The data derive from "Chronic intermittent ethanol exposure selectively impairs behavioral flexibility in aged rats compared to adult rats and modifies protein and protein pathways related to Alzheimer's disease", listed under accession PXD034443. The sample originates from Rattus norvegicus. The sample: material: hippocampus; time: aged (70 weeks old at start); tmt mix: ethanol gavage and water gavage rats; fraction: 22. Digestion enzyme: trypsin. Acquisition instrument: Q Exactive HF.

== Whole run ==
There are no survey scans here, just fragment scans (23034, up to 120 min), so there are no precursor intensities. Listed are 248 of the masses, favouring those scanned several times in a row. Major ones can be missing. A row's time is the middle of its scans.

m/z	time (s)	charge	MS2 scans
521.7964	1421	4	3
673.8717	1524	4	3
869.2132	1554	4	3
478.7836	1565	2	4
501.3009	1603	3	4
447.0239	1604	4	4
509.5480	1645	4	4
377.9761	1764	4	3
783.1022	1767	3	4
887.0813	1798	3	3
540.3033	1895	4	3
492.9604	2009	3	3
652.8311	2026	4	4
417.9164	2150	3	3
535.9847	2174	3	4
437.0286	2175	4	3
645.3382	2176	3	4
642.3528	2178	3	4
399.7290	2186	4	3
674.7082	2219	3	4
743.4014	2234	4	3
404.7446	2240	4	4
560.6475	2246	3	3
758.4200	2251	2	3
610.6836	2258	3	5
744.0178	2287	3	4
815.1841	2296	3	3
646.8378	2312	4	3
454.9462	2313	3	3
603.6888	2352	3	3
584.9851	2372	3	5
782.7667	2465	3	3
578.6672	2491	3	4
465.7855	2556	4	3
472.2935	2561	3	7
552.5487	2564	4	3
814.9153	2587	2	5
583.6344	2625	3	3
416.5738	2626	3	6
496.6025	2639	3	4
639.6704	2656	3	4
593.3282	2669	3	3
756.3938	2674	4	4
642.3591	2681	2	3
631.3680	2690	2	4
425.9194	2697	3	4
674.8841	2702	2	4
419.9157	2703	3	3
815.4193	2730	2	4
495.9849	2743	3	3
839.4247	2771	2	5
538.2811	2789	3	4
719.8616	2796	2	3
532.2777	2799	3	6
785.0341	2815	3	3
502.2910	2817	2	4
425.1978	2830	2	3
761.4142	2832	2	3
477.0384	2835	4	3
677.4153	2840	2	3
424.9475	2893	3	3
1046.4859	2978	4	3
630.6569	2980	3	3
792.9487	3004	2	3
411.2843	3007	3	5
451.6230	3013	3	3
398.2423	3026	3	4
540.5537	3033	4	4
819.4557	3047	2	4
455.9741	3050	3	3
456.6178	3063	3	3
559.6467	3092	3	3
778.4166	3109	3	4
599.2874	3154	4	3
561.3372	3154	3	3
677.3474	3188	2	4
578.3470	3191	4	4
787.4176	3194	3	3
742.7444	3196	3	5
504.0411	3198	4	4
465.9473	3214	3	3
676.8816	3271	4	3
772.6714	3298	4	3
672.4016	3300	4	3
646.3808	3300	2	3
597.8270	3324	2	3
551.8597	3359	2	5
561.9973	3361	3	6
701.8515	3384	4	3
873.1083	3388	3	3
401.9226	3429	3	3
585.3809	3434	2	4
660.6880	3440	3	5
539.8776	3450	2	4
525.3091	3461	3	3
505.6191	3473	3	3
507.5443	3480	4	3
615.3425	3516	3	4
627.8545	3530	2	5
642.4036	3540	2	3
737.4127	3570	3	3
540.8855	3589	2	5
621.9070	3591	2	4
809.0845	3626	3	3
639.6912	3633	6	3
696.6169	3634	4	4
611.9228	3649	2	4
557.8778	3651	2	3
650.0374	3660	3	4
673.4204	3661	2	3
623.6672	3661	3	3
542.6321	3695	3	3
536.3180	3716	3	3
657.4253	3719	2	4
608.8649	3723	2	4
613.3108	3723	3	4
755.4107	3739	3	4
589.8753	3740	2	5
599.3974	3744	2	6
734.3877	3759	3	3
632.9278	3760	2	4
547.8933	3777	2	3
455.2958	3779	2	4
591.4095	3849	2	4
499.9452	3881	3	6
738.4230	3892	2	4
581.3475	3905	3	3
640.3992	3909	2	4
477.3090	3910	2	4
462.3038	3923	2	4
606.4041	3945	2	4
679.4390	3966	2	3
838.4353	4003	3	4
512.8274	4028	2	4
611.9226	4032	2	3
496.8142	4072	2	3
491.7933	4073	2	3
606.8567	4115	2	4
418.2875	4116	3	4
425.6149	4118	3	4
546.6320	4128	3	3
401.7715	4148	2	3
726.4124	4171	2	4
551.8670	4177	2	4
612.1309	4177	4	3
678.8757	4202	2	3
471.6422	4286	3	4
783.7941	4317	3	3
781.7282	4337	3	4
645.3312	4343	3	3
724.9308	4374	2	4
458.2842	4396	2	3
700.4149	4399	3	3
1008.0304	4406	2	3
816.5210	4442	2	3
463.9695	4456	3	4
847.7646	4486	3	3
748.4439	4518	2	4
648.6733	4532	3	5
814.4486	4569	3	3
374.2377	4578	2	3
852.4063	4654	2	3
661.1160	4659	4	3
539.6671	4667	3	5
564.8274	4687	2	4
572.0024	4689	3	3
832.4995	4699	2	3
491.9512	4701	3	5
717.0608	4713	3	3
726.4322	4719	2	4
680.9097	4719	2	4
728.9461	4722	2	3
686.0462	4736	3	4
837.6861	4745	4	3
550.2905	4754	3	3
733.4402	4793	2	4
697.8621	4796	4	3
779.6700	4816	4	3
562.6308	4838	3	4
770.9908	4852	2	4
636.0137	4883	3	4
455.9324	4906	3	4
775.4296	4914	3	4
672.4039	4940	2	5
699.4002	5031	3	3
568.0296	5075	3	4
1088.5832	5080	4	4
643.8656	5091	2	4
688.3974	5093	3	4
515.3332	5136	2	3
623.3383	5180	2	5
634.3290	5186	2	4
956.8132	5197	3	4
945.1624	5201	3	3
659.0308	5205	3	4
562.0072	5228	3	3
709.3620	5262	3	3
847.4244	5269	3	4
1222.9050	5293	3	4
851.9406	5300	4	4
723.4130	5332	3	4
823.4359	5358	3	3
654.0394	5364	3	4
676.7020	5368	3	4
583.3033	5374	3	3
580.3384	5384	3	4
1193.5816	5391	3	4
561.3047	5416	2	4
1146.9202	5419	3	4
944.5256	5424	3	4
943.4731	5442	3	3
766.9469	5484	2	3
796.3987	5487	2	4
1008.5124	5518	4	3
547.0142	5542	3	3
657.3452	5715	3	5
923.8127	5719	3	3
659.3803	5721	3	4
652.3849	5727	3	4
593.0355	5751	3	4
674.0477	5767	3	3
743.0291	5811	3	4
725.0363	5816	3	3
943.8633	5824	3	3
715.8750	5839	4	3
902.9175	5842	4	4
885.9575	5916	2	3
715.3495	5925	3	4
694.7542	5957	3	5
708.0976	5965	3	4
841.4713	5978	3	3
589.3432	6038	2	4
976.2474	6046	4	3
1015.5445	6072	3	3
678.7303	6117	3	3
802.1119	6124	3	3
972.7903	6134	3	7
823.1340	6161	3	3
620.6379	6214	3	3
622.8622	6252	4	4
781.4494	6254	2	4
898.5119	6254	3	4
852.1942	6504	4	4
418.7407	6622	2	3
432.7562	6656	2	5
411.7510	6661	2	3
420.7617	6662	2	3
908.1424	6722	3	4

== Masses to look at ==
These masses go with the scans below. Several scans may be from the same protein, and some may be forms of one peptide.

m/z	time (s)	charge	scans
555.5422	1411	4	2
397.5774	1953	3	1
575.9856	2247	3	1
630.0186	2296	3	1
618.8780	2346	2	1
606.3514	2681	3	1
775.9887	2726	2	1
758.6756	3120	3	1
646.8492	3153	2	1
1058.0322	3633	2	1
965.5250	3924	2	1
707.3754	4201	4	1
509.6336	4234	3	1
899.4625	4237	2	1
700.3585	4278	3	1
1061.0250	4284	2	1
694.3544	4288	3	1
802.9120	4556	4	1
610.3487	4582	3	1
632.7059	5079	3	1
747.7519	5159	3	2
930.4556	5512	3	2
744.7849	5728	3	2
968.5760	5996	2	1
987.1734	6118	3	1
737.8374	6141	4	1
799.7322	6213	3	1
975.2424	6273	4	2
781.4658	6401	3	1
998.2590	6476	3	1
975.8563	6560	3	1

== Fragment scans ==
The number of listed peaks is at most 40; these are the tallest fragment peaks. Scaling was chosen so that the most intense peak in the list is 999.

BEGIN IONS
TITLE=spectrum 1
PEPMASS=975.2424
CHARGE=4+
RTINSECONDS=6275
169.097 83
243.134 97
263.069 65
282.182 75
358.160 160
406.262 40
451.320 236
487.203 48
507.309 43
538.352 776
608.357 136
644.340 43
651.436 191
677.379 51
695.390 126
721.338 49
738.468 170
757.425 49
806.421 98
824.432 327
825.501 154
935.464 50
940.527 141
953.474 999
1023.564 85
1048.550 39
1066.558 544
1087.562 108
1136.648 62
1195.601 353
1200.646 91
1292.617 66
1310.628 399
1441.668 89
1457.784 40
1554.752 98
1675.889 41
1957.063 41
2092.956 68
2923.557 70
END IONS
Suggested sequence: (+304.21)-TTTSEELEDMLESGNPAIFASGIIM(+15.99)DSSISK(+304.21) [99%]
What each peak is: b6 953.474 | y2 538.352 | b7 1066.558 | b9 1310.628 | b8 1195.601 | b5 824.432 | y1 451.320 | y3 651.436 | y4 738.468 | int LED 358.160 | y5 825.501 | y6 940.527 | b3 608.357 | b4 695.390 | y7 1087.562 | b5-H2O 806.421 | b11 1554.752 | int EL 243.134 | y8 1200.646 | b10 1441.668 | y7-CH4SO 1023.564 | int PA 169.097 | int PAI 282.182 | b17-NH3 2092.956 | b9-H2O 1292.617 | int M(+15.99)D 263.069 | y8-CH4SO 1136.648 | b4-H2O 677.379 | b6-H2O 935.464 | int ELED 487.203 | b2 507.309 | y16 1957.063 | y13 1675.889 | b1 406.262 | y11 1457.784 | b7-H2O 1048.550

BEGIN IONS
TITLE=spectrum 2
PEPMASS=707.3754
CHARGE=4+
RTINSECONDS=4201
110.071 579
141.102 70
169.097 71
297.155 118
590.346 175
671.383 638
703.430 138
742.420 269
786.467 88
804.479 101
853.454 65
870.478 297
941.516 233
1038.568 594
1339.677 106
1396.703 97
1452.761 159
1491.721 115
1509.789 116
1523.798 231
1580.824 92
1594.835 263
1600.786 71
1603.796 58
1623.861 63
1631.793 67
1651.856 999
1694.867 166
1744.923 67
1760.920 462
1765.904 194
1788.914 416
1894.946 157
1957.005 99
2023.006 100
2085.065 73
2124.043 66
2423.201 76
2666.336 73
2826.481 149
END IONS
Suggested sequence: no confident match

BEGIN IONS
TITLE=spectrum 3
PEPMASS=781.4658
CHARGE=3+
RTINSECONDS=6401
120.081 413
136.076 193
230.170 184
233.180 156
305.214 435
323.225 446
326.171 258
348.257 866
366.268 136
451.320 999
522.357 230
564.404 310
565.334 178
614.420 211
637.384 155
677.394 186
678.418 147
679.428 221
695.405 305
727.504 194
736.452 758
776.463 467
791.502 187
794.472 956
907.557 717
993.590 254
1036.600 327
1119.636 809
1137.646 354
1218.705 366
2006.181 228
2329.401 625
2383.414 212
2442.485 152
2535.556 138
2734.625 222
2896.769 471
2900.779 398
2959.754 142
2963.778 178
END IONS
Suggested sequence: (+304.21)-GFVSVLETVIGTVGDIK(+304.21) [99%]
What each peak is: y1 451.320 | b5 794.472 | b8-H2O 1119.636 | y4 736.452 | b6 907.557 | b5-H2O 776.463 | intact tag 305.214 | imm. F 120.081 | b9-H2O 1218.705 | b8 1137.646 | b7 1036.600 | y2 564.404 | b4 695.405 | y7 993.590 | y3 679.428 | b4-H2O 677.394

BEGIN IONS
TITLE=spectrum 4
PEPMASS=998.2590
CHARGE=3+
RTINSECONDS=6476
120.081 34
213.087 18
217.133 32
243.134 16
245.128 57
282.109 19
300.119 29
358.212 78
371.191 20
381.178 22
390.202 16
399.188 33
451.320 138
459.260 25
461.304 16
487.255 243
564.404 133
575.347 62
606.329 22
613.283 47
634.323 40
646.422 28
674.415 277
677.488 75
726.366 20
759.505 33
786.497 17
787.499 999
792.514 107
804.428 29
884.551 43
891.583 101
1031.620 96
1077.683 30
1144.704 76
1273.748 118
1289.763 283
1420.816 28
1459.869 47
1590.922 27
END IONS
Suggested sequence: (+304.21)-GVNVIPFLEFLGLPDSVVDILK(+304.21) [99%]
What each peak is: b5 787.499 | y9 1289.763 | b4 674.415 | int PFLE 487.255 | y1 451.320 | y2 564.404 | b9 1273.748 | y4 792.514 | y5 891.583 | b7 1031.620 | int IPF 358.212 | b8 1144.704 | y3 677.488 | b3 575.347 | int PF 245.128 | y11 1459.869 | int PDSVVD 613.283 | b6 884.551 | int PFLEF 634.323 | imm. F 120.081 | int PDSV 399.188 | a5 759.505 | int PF-CO 217.133 | y7 1077.683 | int PDS 300.119 | b10 1420.816 | a4 646.422 | b12 1590.922 | int PDS-H2O 282.109 | int PD 213.087 | int FLE 390.202 | int LE 243.134 | b2 461.304

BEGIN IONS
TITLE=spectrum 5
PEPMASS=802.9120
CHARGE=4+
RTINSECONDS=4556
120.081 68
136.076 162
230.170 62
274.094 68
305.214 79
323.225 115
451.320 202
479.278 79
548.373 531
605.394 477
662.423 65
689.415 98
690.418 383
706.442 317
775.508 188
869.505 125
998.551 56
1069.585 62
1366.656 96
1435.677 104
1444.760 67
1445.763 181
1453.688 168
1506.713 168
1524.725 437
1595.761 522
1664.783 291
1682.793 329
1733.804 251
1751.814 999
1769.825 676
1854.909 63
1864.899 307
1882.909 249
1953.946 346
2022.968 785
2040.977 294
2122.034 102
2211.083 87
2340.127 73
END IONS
Suggested sequence: (+304.21)-STDRDWETASAASSLASVAEYTGPK(+304.21) [99%]
What each peak is: b14-H2O 1751.814 | b17-H2O 2022.968 | b14 1769.825 | y2 548.373 | b12 1595.761 | y3 605.394 | b11 1524.725 | b16 1953.946 | b13 1682.793 | y4 706.442 | b15-H2O 1864.899 | b17 2040.977 | b13-H2O 1664.783 | b15 1882.909 | y1 451.320 | b11-H2O 1506.713 | b10 1453.688 | imm. Y 136.076 | y5 869.505 | b10-H2O 1435.677 | b18-H2O 2122.034 | y4-NH3 689.415 | b9 1366.656 | b19 2211.083 | intact tag 305.214 | b20 2340.127 | a15 1854.909 | y7 1069.585 | y6 998.551

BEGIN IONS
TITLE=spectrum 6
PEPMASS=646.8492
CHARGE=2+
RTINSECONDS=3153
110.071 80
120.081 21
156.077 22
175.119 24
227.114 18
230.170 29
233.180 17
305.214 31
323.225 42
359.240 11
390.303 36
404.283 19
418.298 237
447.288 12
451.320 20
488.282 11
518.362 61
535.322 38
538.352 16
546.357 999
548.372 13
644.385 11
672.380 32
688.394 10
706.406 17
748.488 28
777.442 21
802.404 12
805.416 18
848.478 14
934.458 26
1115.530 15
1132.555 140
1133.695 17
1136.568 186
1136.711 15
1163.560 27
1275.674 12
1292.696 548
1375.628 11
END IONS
Suggested sequence: (+304.21)-WNAEELAR [90%]
What each peak is: precursor 1292.696 | intact tag 305.214 | b5 934.458 | y1 175.119 | b4 805.416 | y7 802.404 | y4 488.282 | y3 359.240

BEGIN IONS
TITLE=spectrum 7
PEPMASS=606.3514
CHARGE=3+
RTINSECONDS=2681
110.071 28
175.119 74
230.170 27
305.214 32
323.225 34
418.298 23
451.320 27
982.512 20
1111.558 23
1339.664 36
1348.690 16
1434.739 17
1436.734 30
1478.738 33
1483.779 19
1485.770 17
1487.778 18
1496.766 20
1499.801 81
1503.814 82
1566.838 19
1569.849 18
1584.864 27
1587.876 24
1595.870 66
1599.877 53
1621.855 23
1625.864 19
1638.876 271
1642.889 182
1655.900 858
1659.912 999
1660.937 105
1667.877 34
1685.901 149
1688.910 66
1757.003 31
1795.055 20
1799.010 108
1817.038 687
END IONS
Suggested sequence: (+304.21)-IAENVEEVK(+304.21)R and a sodium ion in place of a proton (+21.982 Da), position not fixed by the fragments [40%]
What each peak is: precursor 1817.038 | y1 175.119 | intact tag 305.214 | b1 418.298 | b7 1111.558 | b6 982.512

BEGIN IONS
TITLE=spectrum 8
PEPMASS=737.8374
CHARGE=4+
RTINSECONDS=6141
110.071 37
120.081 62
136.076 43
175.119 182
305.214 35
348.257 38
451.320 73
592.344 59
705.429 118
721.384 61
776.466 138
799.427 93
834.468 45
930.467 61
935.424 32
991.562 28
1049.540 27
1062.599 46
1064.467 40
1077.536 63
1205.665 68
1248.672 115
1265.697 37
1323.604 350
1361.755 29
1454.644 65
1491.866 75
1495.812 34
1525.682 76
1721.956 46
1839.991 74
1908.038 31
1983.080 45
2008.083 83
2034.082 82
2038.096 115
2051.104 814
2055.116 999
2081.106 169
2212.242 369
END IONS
Suggested sequence: (+304.21)-ELHDMFMDMAM(+15.99)LVESQGEMIDR [90%]
What each peak is: b8 1323.604 | y1 175.119 | b4 799.427 | b10 1525.682 | b9 1454.644 | b6 1077.536 | imm. F 120.081 | b5 930.467 | y9 1064.467 | imm. H 110.071 | intact tag 305.214 | y8 935.424 | a6 1049.540

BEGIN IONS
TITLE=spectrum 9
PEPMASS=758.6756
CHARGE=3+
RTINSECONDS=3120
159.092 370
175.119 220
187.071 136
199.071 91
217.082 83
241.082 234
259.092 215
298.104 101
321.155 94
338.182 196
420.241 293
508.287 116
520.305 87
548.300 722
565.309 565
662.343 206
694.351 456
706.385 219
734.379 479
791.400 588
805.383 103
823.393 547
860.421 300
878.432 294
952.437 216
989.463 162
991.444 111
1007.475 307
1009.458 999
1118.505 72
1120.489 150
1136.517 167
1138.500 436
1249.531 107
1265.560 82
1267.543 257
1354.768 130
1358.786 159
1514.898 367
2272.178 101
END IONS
Suggested sequence: (+304.21)-DQWGSEEEGEEEGGIYR [99%]
What each peak is: y9 1009.458 | b2 548.300 | b4 791.400 | y5 565.309 | y7 823.393 | b3 734.379 | y6 694.351 | y10 1138.500 | imm. W 159.092 | b6 1007.475 | b5-H2O 860.421 | b5 878.432 | b1 420.241 | y11 1267.543 | int EE-H2O 241.082 | y1 175.119 | a3 706.385 | y8 952.437 | int EE 259.092 | y2 338.182 | b7 1136.517 | b6-H2O 989.463 | y10-H2O 1120.489 | int EG 187.071 | y4 508.287 | y9-H2O 991.444 | y11-H2O 1249.531 | y7-H2O 805.383 | y2-NH3 321.155 | int SE-H2O 199.071 | a2 520.305 | int SE 217.082 | b8 1265.560 | b7-H2O 1118.505

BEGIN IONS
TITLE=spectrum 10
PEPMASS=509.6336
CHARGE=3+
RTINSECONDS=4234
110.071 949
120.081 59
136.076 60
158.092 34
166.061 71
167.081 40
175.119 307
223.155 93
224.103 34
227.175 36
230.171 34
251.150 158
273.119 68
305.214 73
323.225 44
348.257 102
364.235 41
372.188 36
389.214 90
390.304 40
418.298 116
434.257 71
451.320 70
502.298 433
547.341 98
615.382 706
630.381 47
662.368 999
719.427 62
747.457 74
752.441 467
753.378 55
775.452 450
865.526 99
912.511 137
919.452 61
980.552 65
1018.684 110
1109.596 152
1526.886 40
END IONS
Suggested sequence: (+304.21)-IEDIHLLVDR [99%]
What each peak is: b3 662.368 | imm. H 110.071 | y5 615.382 | y6 752.441 | b4 775.452 | y4 502.298 | y1 175.119 | int IH 251.150 | y9 1109.596 | b5 912.511 | b1 418.298 | y7 865.526 | b2 547.341 | int IH-CO 223.155 | y3 389.214 | a4 747.457 | intact tag 305.214 | y2-NH3 273.119 | y8 980.552 | int IHL 364.235 | precursor 1526.886 | a1 390.304 | int LL 227.175 | y3-NH3 372.188 | y1-NH3 158.092

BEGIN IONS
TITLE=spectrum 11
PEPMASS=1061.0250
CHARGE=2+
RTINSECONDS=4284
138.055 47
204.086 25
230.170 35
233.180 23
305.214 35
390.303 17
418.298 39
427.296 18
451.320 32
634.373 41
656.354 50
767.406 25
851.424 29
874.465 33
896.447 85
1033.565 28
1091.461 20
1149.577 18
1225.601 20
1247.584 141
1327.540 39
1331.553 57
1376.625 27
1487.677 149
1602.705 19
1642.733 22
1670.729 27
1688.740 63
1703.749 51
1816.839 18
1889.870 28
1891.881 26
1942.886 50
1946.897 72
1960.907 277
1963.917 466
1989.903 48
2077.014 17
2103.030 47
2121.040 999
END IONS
Suggested sequence: (+304.21)-LTDSQNFDEYMK(+304.21) with a sodium ion in place of a proton (+21.982 Da) (unlocalised) [90%]
What each peak is: precursor 2121.040 | y9 1487.677 | b8 1247.584 | y11 1703.749 | b3 634.373 | b1 418.298 | intact tag 305.214 | y4 874.465 | y1 451.320 | b11 1670.729 | b9 1376.625 | a11 1642.733 | y10 1602.705 | a1 390.303

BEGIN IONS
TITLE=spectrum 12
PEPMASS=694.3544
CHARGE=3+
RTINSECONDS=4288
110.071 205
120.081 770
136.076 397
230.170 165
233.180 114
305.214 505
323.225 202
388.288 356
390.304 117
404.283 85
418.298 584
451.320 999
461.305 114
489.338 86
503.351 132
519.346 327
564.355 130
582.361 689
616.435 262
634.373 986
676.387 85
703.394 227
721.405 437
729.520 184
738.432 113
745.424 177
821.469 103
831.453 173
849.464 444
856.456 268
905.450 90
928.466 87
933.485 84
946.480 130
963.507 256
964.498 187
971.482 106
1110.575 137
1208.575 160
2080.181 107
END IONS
Compared with scan 11, the neutral mass is about 39.99 Da lighter. Recurring here: that scan's b1, b3 and y1.
Suggested sequence: (+304.21)-LTDSQNFDE(-18.01)YMK(+304.21) [70%]; (+304.21)-LTDSQNFD(-18.01)EYMK(+304.21) [20%]
What each peak is under the best match: y1 451.320 | b3 634.373 | imm. F 120.081 | y2 582.361 | b1 418.298 | intact tag 305.214 | b5 849.464 | b4 721.405 | imm. Y 136.076 | b2 519.346 | y4 856.456 | b6 963.507 | b4-H2O 703.394 | y3 745.424 | b5-H2O 831.453 | b8-NH3 1208.575 | b7 1110.575 | b6-NH3 946.480 | a1 390.304 | y5 971.482 | a5 821.469

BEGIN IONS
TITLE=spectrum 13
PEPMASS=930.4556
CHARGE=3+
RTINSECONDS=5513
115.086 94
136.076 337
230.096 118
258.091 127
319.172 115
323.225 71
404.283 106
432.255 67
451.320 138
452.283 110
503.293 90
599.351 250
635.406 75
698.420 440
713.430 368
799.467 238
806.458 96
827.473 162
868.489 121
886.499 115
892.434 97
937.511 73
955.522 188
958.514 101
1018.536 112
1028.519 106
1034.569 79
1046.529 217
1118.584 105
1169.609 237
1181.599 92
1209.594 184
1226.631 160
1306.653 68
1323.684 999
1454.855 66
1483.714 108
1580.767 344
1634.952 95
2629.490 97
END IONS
Suggested sequence: (+304.21)-FFVTSC(+57.02)YPC(+57.02)PGPNMNPIALGSR [99%]
What each peak is: y13 1323.684 | b3 698.420 | y7 713.430 | y15 1580.767 | imm. Y 136.076 | b2 599.351 | b4 799.467 | y11 1169.609 | b6 1046.529 | b7 1209.594 | y8 827.473 | y12 1226.631 | int PC(+57.02) 258.091 | b5-H2O 868.489 | int PC(+57.02)-CO 230.096 | b5 886.499 | y3 319.172 | a6 1018.536 | b1 452.283 | y14 1483.714 | b6-H2O 1028.519 | y9 958.514 | a7 1181.599 | y5 503.293 | b8 1306.653 | y4 432.255

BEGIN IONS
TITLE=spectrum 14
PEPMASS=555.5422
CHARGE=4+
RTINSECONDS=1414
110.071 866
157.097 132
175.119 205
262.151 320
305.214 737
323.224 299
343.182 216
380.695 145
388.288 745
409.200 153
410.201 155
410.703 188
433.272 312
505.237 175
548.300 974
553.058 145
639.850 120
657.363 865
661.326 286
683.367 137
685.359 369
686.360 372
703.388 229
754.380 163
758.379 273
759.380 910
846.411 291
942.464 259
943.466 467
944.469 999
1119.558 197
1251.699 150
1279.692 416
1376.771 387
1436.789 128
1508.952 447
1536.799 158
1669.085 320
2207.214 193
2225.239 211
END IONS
Suggested sequence: (+304.21)-QDHC(+57.02)K(+304.21)PSPGVNESR [99%]
What each peak is: b2 548.300 | imm. H 110.071 | a3 657.363 | intact tag 305.214 | b3 685.359 | y2 262.151 | b1 433.272 | y6 661.326 | y7 758.379 | y9 942.464 | b3(2+) 343.182 | y1 175.119 | y4 505.237 | int GV 157.097

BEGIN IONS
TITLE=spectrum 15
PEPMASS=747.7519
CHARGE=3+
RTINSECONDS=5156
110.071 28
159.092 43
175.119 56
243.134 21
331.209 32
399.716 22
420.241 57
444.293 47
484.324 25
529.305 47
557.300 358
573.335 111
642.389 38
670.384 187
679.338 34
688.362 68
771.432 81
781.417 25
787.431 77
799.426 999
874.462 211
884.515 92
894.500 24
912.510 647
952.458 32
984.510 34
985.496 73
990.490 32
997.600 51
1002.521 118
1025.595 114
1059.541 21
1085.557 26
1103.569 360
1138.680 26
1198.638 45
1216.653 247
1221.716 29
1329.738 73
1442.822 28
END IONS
Suggested sequence: (+304.21)-DHLELILTQSVDEIGVR [99%]
What each peak is: b4 799.426 | b5 912.510 | y10 1103.569 | b2 557.300 | y11 1216.653 | y8 874.462 | b3 670.384 | y9 1002.521 | b6 1025.595 | y5 573.335 | a5 884.515 | a4 771.432 | y7 787.431 | y9-NH3 985.496 | y12 1329.738 | y6 688.362 | b1 420.241 | y1 175.119 | a6 997.600 | y4 444.293 | a2 529.305 | y11-H2O 1198.638 | a3 642.389 | y9-H2O 984.510 | y3 331.209 | b8-H2O 1221.716 | imm. H 110.071 | y13 1442.822 | b7 1138.680 | y10-H2O 1085.557 | b4-H2O 781.417 | b5-H2O 894.500 | int LE 243.134

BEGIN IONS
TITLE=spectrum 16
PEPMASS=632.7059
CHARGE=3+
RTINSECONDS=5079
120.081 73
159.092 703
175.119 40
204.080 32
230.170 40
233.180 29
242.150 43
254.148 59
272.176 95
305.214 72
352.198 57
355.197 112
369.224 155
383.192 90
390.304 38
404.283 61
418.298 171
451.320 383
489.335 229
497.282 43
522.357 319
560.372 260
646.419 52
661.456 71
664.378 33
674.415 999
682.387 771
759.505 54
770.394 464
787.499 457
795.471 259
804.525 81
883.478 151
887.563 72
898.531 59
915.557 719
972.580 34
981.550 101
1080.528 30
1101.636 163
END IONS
Suggested sequence: (+304.21)-IAANLQWIC(+57.02)AK(+304.21) [99%]
What each peak is: b4 674.415 | y3 682.387 | b6 915.557 | imm. W 159.092 | b5 787.499 | y1 451.320 | y2 522.357 | b3 560.372 | y4 795.471 | b2 489.335 | b1 418.298 | b7 1101.636 | y5 981.550 | intact tag 305.214 | a6 887.563 | b6-NH3 898.531 | a5 759.505 | a4 646.419 | int LQ 242.150 | a1 390.304 | y3-H2O 664.378

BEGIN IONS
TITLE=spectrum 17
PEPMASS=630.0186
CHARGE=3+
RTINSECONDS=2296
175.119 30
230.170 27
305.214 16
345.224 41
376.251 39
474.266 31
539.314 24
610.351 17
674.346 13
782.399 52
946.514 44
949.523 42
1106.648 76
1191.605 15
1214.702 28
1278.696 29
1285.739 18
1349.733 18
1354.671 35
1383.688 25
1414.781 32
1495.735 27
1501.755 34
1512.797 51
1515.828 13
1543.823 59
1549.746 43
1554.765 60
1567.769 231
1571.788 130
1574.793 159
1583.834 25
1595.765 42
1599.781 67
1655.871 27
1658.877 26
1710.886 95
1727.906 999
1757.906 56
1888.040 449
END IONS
Suggested sequence: (+304.21)-AYAGDK(+304.21)AEEIGR [99%]
What each peak is: precursor 1888.040 | y7 1106.648 | b9 1543.823 | b5 782.399 | y11 1512.797 | y3 345.224 | b1 376.251 | b8 1414.781 | y4 474.266 | y1 175.119 | y9 1278.696 | b6 1214.702 | b2 539.314 | b7 1285.739 | y10 1349.733 | b3 610.351 | intact tag 305.214 | y6 674.346 | a9 1515.828

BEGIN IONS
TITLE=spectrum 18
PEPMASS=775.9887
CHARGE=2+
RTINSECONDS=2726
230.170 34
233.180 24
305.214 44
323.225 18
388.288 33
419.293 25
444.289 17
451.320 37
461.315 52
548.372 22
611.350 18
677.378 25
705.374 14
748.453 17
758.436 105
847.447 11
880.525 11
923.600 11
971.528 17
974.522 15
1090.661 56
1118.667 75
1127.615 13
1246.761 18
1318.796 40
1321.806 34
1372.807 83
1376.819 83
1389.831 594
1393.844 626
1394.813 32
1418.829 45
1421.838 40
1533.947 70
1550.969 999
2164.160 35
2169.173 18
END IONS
Suggested sequence: (+304.21)-RPLLGVC(+57.02)K(+304.21) [90%]
What each peak is: precursor 1550.969 | y7 1090.661 | b1 461.315 | intact tag 305.214 | y1 451.320 | y2 611.350 | y5 880.525 | b6-NH3 923.600

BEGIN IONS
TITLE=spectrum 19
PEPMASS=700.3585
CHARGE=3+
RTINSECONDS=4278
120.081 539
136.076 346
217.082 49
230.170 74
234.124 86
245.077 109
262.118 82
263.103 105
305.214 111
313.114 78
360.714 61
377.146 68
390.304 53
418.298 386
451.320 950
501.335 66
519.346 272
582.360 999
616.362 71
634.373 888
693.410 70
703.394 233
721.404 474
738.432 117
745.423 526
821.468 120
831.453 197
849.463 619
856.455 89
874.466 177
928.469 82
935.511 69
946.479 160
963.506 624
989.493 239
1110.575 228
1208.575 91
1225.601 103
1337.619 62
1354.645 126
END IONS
Against scan 11, the neutral mass is about 21.98 Da lighter. The peaks in common include scan 11's b1, b3, y1 and y4. Shifted by that mass: that scan's b8 to 1225.601, b9 to 1354.645.
Suggested sequence: (+304.21)-LTDSQNFDEYMK(+304.21) [99%]
What each peak is: y2 582.360 | y1 451.320 | b3 634.373 | b6 963.506 | b5 849.463 | imm. F 120.081 | y3 745.423 | b4 721.404 | b1 418.298 | imm. Y 136.076 | b2 519.346 | y5 989.493 | b4-H2O 703.394 | b7 1110.575 | b5-H2O 831.453 | y4 874.466 | b6-NH3 946.479 | b9 1354.645 | a5 821.468 | intact tag 305.214 | int DE 245.077 | int FD 263.103 | b8 1225.601 | b8-NH3 1208.575 | y4-H2O 856.455 | int NF-CO 234.124 | int NF 262.118 | b3-H2O 616.362 | a4 693.410 | a6 935.511 | int NFD 377.146 | b2-H2O 501.335 | b9-NH3 1337.619 | a1 390.304 | int TD 217.082

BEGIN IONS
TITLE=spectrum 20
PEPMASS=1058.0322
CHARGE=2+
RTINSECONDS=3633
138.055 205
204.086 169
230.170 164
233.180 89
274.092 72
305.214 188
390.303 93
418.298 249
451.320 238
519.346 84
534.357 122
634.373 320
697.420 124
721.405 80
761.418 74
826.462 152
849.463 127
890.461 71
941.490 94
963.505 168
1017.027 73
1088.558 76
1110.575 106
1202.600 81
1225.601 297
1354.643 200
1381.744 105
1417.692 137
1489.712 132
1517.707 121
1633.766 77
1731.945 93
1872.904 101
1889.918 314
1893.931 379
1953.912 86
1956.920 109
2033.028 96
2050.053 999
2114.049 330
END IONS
Relative to scan 19, the neutral mass is about 16.00 Da heavier. Recurring here: that scan's b3, b4, b5, b6, b7, b8, b9 and y1. Moved by the same mass: that scan's y3 to 761.418, y4 to 890.461.
Suggested sequence: (+304.21)-LTDSQNFDEYM(+15.99)K(+304.21) [99%]
What each peak is: b3 634.373 | b8 1225.601 | b1 418.298 | y1 451.320 | b9 1354.643 | intact tag 305.214 | b6 963.505 | y4-CH4SO 826.462 | y9-CH4SO 1417.692 | a10 1489.712 | b5 849.463 | y3-CH4SO 697.420 | y2-CH4SO 534.357 | b10 1517.707 | b7 1110.575 | y5-CH4SO 941.490 | a1 390.303 | b2 519.346 | y7-CH4SO 1202.600 | b4 721.405 | y11-CH4SO 1633.766 | y6-CH4SO 1088.558 | y3 761.418 | y4 890.461

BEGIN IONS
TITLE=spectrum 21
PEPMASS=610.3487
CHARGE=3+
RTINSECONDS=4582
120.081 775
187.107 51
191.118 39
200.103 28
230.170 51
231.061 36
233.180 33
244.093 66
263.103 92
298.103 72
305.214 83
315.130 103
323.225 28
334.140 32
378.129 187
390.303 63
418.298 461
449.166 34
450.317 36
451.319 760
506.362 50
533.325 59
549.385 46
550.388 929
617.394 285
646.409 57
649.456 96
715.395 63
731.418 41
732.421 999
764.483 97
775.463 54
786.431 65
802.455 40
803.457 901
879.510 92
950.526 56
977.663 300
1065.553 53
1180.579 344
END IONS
Suggested sequence: (+304.21)-IAQDAFDDVVK(+304.21) [99%]
What each peak is: b4 732.421 | y2 550.388 | b5 803.457 | imm. F 120.081 | y1 451.319 | b1 418.298 | b8 1180.579 | b3 617.394 | int FDD 378.129 | int AQD 315.130 | y4 764.483 | y3 649.456 | int FD 263.103 | y5 879.510 | intact tag 305.214 | int QD 244.093 | b5-NH3 786.431 | a1 390.303 | b4-NH3 715.395 | b6 950.526 | a5 775.463 | b7 1065.553 | int DD 231.061 | int DAFD 449.166 | int DAF 334.140 | int AQ 200.103

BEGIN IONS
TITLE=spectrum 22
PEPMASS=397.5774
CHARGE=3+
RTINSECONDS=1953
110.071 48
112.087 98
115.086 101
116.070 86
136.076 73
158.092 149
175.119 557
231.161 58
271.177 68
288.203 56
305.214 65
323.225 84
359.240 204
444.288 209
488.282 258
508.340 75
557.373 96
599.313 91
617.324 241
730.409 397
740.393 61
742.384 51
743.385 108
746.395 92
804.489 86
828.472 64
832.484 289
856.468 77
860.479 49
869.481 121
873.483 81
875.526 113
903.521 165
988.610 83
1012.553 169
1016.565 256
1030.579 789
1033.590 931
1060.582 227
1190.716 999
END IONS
Suggested sequence: (+304.21)-RLEEALR [95%]; (+304.21)-RLEEAIR [5%]
What each peak is under the best match: precursor 1190.716 | y1 175.119 | y6 730.409 | b4 832.484 | y4 488.282 | y5 617.324 | y3 359.240 | b5 903.521 | y1-NH3 158.092 | a5 875.526 | imm. R-NH3 112.087 | b2-NH3 557.373 | y5-H2O 599.313 | a4 804.489 | y2-NH3 271.177 | intact tag 305.214 | b1(2+) 231.161 | y2 288.203

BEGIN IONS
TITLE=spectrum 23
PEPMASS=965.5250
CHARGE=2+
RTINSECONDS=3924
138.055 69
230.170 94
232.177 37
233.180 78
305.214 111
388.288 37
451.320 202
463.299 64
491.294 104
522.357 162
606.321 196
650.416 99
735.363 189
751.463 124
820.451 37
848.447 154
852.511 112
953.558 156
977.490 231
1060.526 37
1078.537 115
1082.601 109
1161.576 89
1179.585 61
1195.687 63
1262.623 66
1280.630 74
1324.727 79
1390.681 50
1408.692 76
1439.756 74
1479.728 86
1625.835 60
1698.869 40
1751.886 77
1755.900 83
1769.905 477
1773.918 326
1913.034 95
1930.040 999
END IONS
Suggested sequence: (+304.21)-WDELETTTQAK(+304.21) [99%]
What each peak is: precursor 1930.040 | b5 977.490 | y1 451.320 | b2 606.321 | b3 735.363 | y2 522.357 | y6 953.558 | b4 848.447 | y4 751.463 | b6 1078.537 | y5 852.511 | intact tag 305.214 | y7 1082.601 | b1 491.294 | y3 650.416 | b7-H2O 1161.576 | b10 1479.728 | y9 1324.727 | b9 1408.692 | b8 1280.630 | y10 1439.756 | b8-H2O 1262.623 | a1 463.299 | y8 1195.687 | b7 1179.585 | b9-H2O 1390.681 | b6-H2O 1060.526 | a4 820.451

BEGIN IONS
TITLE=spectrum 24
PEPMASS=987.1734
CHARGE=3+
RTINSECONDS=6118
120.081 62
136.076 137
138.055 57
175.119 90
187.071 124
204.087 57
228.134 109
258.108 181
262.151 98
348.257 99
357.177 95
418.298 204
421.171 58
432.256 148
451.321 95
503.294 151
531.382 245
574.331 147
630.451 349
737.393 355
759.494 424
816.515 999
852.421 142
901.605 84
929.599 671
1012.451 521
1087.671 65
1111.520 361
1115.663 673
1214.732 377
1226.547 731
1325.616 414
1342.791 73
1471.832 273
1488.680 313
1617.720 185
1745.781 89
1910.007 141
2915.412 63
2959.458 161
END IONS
Suggested sequence: (+304.21)-ILVEGIGEVQEYVDVC(+57.02)DYAAGLSR [99%]
What each peak is: b5 816.515 | y11 1226.547 | b8 1115.663 | b6 929.599 | y9 1012.451 | b4 759.494 | y12 1325.616 | b9 1214.732 | y10 1111.520 | y7 737.393 | b3 630.451 | y13 1488.680 | b11 1471.832 | b2 531.382 | b1 418.298 | y14 1617.720 | int QE 258.108 | y5 503.294 | y4 432.256 | y6 574.331 | y8 852.421 | imm. Y 136.076 | int EG 187.071 | int VQ 228.134 | y2 262.151 | int EVQ 357.177 | y1 175.119 | y15 1745.781 | a6 901.605 | b10 1342.791 | a8 1087.671 | int QEY 421.171

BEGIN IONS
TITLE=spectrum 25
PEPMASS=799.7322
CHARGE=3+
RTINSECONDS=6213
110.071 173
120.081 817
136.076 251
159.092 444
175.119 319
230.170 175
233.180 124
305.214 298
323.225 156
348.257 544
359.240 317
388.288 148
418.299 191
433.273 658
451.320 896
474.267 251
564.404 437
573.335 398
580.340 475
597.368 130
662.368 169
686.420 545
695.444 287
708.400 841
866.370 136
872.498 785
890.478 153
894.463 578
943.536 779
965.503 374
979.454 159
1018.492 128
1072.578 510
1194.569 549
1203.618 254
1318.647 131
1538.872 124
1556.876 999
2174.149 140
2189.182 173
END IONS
Suggested sequence: (+304.21)-QFQADANDMEAWLVDALR [99%]
What each peak is: b3 708.400 | imm. F 120.081 | y7 872.498 | y8 943.536 | b1 433.273 | b5 894.463 | b8 1194.569 | y6 686.420 | y9 1072.578 | b2 580.340 | imm. W 159.092 | y5 573.335 | b6 965.503 | y1 175.119 | y3 359.240 | intact tag 305.214 | y10 1203.618 | y4 474.267 | y11 1318.647

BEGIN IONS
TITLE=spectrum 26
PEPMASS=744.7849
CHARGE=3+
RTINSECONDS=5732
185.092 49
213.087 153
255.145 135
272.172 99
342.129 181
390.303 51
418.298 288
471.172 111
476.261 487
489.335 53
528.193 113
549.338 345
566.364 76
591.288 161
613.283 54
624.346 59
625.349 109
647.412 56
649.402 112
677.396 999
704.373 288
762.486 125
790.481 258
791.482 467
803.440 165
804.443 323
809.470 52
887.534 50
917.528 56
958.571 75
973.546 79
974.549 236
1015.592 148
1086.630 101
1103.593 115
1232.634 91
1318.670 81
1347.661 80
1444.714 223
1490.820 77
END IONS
Suggested sequence: (+304.21)-ALPTAQAGALLLALPPASPR [60%]
What each peak is: y2-NH3 255.145 | y2 272.172 | y6 624.346 | b2 489.335
Likely interfering peptide: (+304.21)-LMQIPDEEGIVIDGFPR, 3+, precursor 745.07. Ions: y4 476.261 | b2 549.338 | y5 591.288 | b3 677.396 | y6 704.373 | b4 790.481 | y7 803.440 | b5 887.534 | y9 973.546

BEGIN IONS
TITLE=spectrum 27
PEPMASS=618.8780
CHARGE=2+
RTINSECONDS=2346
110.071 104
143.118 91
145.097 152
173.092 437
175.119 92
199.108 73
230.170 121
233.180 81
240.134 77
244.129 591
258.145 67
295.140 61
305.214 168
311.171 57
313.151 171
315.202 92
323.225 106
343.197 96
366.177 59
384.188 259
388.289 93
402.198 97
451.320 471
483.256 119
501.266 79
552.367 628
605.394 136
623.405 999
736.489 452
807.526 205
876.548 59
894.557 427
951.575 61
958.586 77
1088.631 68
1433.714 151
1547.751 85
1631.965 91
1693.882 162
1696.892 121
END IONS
Suggested sequence: TAAVSAIATK(+304.21) [99%]
What each peak is: y3 623.405 | y2 552.367 | b3 244.129 | y1 451.320 | y4 736.489 | b2 173.092 | y6 894.557 | y5 807.526 | intact tag 305.214 | a2 145.097 | y3-H2O 605.394 | b6-H2O 483.256 | b4 343.197 | a4 315.202 | b6 501.266 | int AVS-H2O 240.134 | int AVS 258.145 | y6-H2O 876.548

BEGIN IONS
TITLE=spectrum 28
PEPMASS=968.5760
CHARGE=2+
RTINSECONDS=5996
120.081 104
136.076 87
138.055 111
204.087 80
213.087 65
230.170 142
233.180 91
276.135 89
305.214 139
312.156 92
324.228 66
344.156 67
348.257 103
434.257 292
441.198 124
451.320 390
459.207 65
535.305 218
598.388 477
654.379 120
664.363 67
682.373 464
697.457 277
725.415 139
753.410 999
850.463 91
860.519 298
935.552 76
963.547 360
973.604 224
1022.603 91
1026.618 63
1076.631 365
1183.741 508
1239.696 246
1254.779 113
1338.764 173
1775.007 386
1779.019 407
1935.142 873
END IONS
Suggested sequence: (+304.21)-ETFAPILYVFK(+304.21) [99%]
What each peak is: b4 753.410 | y7 1183.741 | y2 598.388 | b3 682.373 | y1 451.320 | b7 1076.631 | b6 963.547 | y4 860.519 | b1 434.257 | y3 697.457 | b8 1239.696 | y5 973.604 | b2 535.305 | b9 1338.764 | a4 725.415 | intact tag 305.214 | a3 654.379 | y8 1254.779 | imm. F 120.081 | b5 850.463 | imm. Y 136.076 | a6 935.552 | b3-H2O 664.363 | int PIL 324.228

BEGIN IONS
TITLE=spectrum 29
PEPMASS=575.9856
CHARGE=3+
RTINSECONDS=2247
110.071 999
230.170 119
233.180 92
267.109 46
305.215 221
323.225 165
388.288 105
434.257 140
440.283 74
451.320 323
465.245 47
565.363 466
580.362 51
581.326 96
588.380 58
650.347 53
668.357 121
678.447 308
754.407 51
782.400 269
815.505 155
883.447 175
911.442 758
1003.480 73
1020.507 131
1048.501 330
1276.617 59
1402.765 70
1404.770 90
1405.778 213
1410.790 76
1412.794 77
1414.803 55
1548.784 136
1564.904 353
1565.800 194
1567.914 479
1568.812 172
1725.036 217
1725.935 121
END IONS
Suggested sequence: (+304.21)-EFSNEHLNK(+304.21) [99%]
What each peak is: imm. H 110.071 | b5 911.442 | y2 565.363 | b6 1048.501 | y1 451.320 | y3 678.447 | b4 782.400 | intact tag 305.215 | a5 883.447 | y4 815.505 | b1 434.257 | a6 1020.507 | b3 668.357 | precursor 1725.935 | b2 581.326 | b3-H2O 650.347 | a4 754.407 | int EH 267.109

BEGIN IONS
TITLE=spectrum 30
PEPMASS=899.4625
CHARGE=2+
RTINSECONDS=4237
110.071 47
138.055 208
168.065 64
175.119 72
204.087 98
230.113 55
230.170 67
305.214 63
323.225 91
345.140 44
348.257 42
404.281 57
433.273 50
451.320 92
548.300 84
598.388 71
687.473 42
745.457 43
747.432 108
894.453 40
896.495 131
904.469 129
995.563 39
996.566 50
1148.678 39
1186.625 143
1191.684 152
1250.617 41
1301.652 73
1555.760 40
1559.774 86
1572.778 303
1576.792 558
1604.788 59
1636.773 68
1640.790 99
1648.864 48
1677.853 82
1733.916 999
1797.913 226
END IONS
Suggested sequence: (+304.21)-QDLQDMSQM(+15.99)ILR [50%]; (+304.21)-QDLQDM(+15.99)SQMILR [40%]
What each peak is under the best match: precursor 1797.913 | y10-CH4SO 1186.625 | b5 904.469 | b2 548.300 | y11-CH4SO 1301.652 | y1 175.119 | intact tag 305.214 | b1 433.273 | y7 894.453

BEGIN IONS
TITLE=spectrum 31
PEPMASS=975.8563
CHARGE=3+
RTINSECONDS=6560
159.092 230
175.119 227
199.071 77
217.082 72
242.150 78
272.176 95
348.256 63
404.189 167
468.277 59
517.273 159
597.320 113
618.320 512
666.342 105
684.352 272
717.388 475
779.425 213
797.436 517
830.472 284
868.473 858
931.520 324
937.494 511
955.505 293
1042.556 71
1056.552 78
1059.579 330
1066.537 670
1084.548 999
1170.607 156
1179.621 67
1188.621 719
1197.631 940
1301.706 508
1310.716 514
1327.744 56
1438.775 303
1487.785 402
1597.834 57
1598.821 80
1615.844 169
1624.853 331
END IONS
Suggested sequence: (+304.21)-YESLASELLQWIEQTIVTLNDR [99%]
What each peak is: b7 1084.548 | b8 1197.631 | b5 868.473 | y10 1188.621 | b7-H2O 1066.537 | b4 797.436 | b9 1310.716 | y5 618.320 | b6-H2O 937.494 | y11 1301.706 | y6 717.388 | y12 1487.785 | b11 1624.853 | y9 1059.579 | y8 931.520 | b10 1438.775 | b6 955.505 | y7 830.472 | b3 684.352 | imm. W 159.092 | y1 175.119 | b4-H2O 779.425 | y13 1615.844 | y3 404.189 | y4 517.273 | y10-H2O 1170.607 | b2 597.320 | b3-H2O 666.342 | y13-NH3 1598.821 | y18-NH3(2+) 1056.552 | int LQ 242.150 | int ES-H2O 199.071 | int ES 217.082 | y9-NH3 1042.556 | b8-H2O 1179.621 | b1 468.277 | y13-H2O 1597.834

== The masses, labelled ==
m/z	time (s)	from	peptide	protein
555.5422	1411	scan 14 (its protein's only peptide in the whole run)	(+304.21)-QDHC(+57.02)K(+304.21)PSPGVNESR	Necab2 (rests on one peptide)
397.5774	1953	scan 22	(+304.21)-RLEEALR	Sptbn2 (or a close relative)
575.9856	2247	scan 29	(+304.21)-EFSNEHLNK(+304.21)	Camsap1
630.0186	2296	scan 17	(+304.21)-AYAGDK(+304.21)AEEIGR	Sptbn2
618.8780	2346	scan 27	TAAVSAIATK(+304.21)	Crym
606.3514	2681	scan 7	(+304.21)-IAENVEEVK(+304.21)R plus a sodium ion in place of a proton (+21.982 Da), site not determined (only a guess)	Stx1a, if the peptide is right
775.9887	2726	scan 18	(+304.21)-RPLLGVC(+57.02)K(+304.21)	Bcas3
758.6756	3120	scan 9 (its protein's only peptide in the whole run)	(+304.21)-DQWGSEEEGEEEGGIYR	Cdc42ep4 (rests on one peptide)
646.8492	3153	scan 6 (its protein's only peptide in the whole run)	(+304.21)-WNAEELAR	Nbas (rests on one peptide)
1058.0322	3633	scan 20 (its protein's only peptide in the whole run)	(+304.21)-LTDSQNFDEYM(+15.99)K(+304.21)	Fabp7 (rests on one peptide)
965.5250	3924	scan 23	(+304.21)-WDELETTTQAK(+304.21)	Sptbn2
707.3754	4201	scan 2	unknown	-
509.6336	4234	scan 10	(+304.21)-IEDIHLLVDR	Enpp2
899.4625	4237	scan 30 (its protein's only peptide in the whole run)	(+304.21)-QDLQDMSQM(+15.99)ILR (site uncertain)	Padi2 (rests on one peptide)
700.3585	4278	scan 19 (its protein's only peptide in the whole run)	(+304.21)-LTDSQNFDEYMK(+304.21)	Fabp7 (rests on one peptide)
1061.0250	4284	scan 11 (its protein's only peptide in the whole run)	(+304.21)-LTDSQNFDEYMK(+304.21) with a sodium ion in place of a proton (+21.982 Da) (unlocalised)	Fabp7 (rests on one peptide)
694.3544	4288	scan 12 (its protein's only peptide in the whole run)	(+304.21)-LTDSQNFDE(-18.01)YMK(+304.21) (site uncertain)	Fabp7 (rests on one peptide)
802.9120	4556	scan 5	(+304.21)-STDRDWETASAASSLASVAEYTGPK(+304.21)	Camsap1
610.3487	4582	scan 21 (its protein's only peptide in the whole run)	(+304.21)-IAQDAFDDVVK(+304.21)	Fmnl2 (rests on one peptide)
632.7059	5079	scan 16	(+304.21)-IAANLQWIC(+57.02)AK(+304.21)	Camsap1
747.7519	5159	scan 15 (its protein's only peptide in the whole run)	(+304.21)-DHLELILTQSVDEIGVR	Mrpl9 (rests on one peptide)
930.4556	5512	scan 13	(+304.21)-FFVTSC(+57.02)YPC(+57.02)PGPNMNPIALGSR	Bcas3
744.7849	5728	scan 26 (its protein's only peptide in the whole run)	(+304.21)-ALPTAQAGALLLALPPASPR (uncertain)	Irgq, if the peptide is right (rests on one peptide)
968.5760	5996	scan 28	(+304.21)-ETFAPILYVFK(+304.21)	Aldh7a1
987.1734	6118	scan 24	(+304.21)-ILVEGIGEVQEYVDVC(+57.02)DYAAGLSR	Aldh7a1
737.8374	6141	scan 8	(+304.21)-ELHDMFMDMAM(+15.99)LVESQGEMIDR	Stx1a
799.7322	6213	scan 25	(+304.21)-QFQADANDMEAWLVDALR	Sptbn2
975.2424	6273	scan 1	(+304.21)-TTTSEELEDMLESGNPAIFASGIIM(+15.99)DSSISK(+304.21)	Stx1a
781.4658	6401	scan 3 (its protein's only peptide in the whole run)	(+304.21)-GFVSVLETVIGTVGDIK(+304.21)	Ap4b1 (rests on one peptide)
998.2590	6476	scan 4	(+304.21)-GVNVIPFLEFLGLPDSVVDILK(+304.21)	Fam210a
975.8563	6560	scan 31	(+304.21)-YESLASELLQWIEQTIVTLNDR	Sptbn2

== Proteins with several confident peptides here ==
- Scans 1 and 8: 2 peptides of Syntaxin-1A (Stx1a, P32851). These scans cover residues 159-189 and 211-232 of its 288 residues. Scan 7 may belong here too.
- Scans 5, 16 and 29: 3 peptides of Calmodulin-regulated spectrin-associated protein 1 (Camsap1, D3Z8E6). These scans cover residues 38-48, 310-318 and 1443-1467 of its 1604 residues.
- Scans 13 and 18: 2 peptides of BCAS3 microtubule associated cell migration factor (Bcas3, A0A8I6GK77). These scans cover residues 146-153 and 217-238 of its 1009 residues.
- Scans 17, 22, 23, 25 and 31: 5 peptides of Spectrin beta chain, non-erythrocytic 2 (Sptbn2, Q9QWN8). These scans cover residues 310-331, 751-768, 1365-1375, 1583-1589 and 1869-1880 of its 2388 residues. 1 of the peptides could also come from a close relative.
- Scans 24 and 28: 2 peptides of Alpha-aminoadipic semialdehyde dehydrogenase (Aldh7a1, Q64057). These scans cover residues 139-162 and 427-437 of its 539 residues.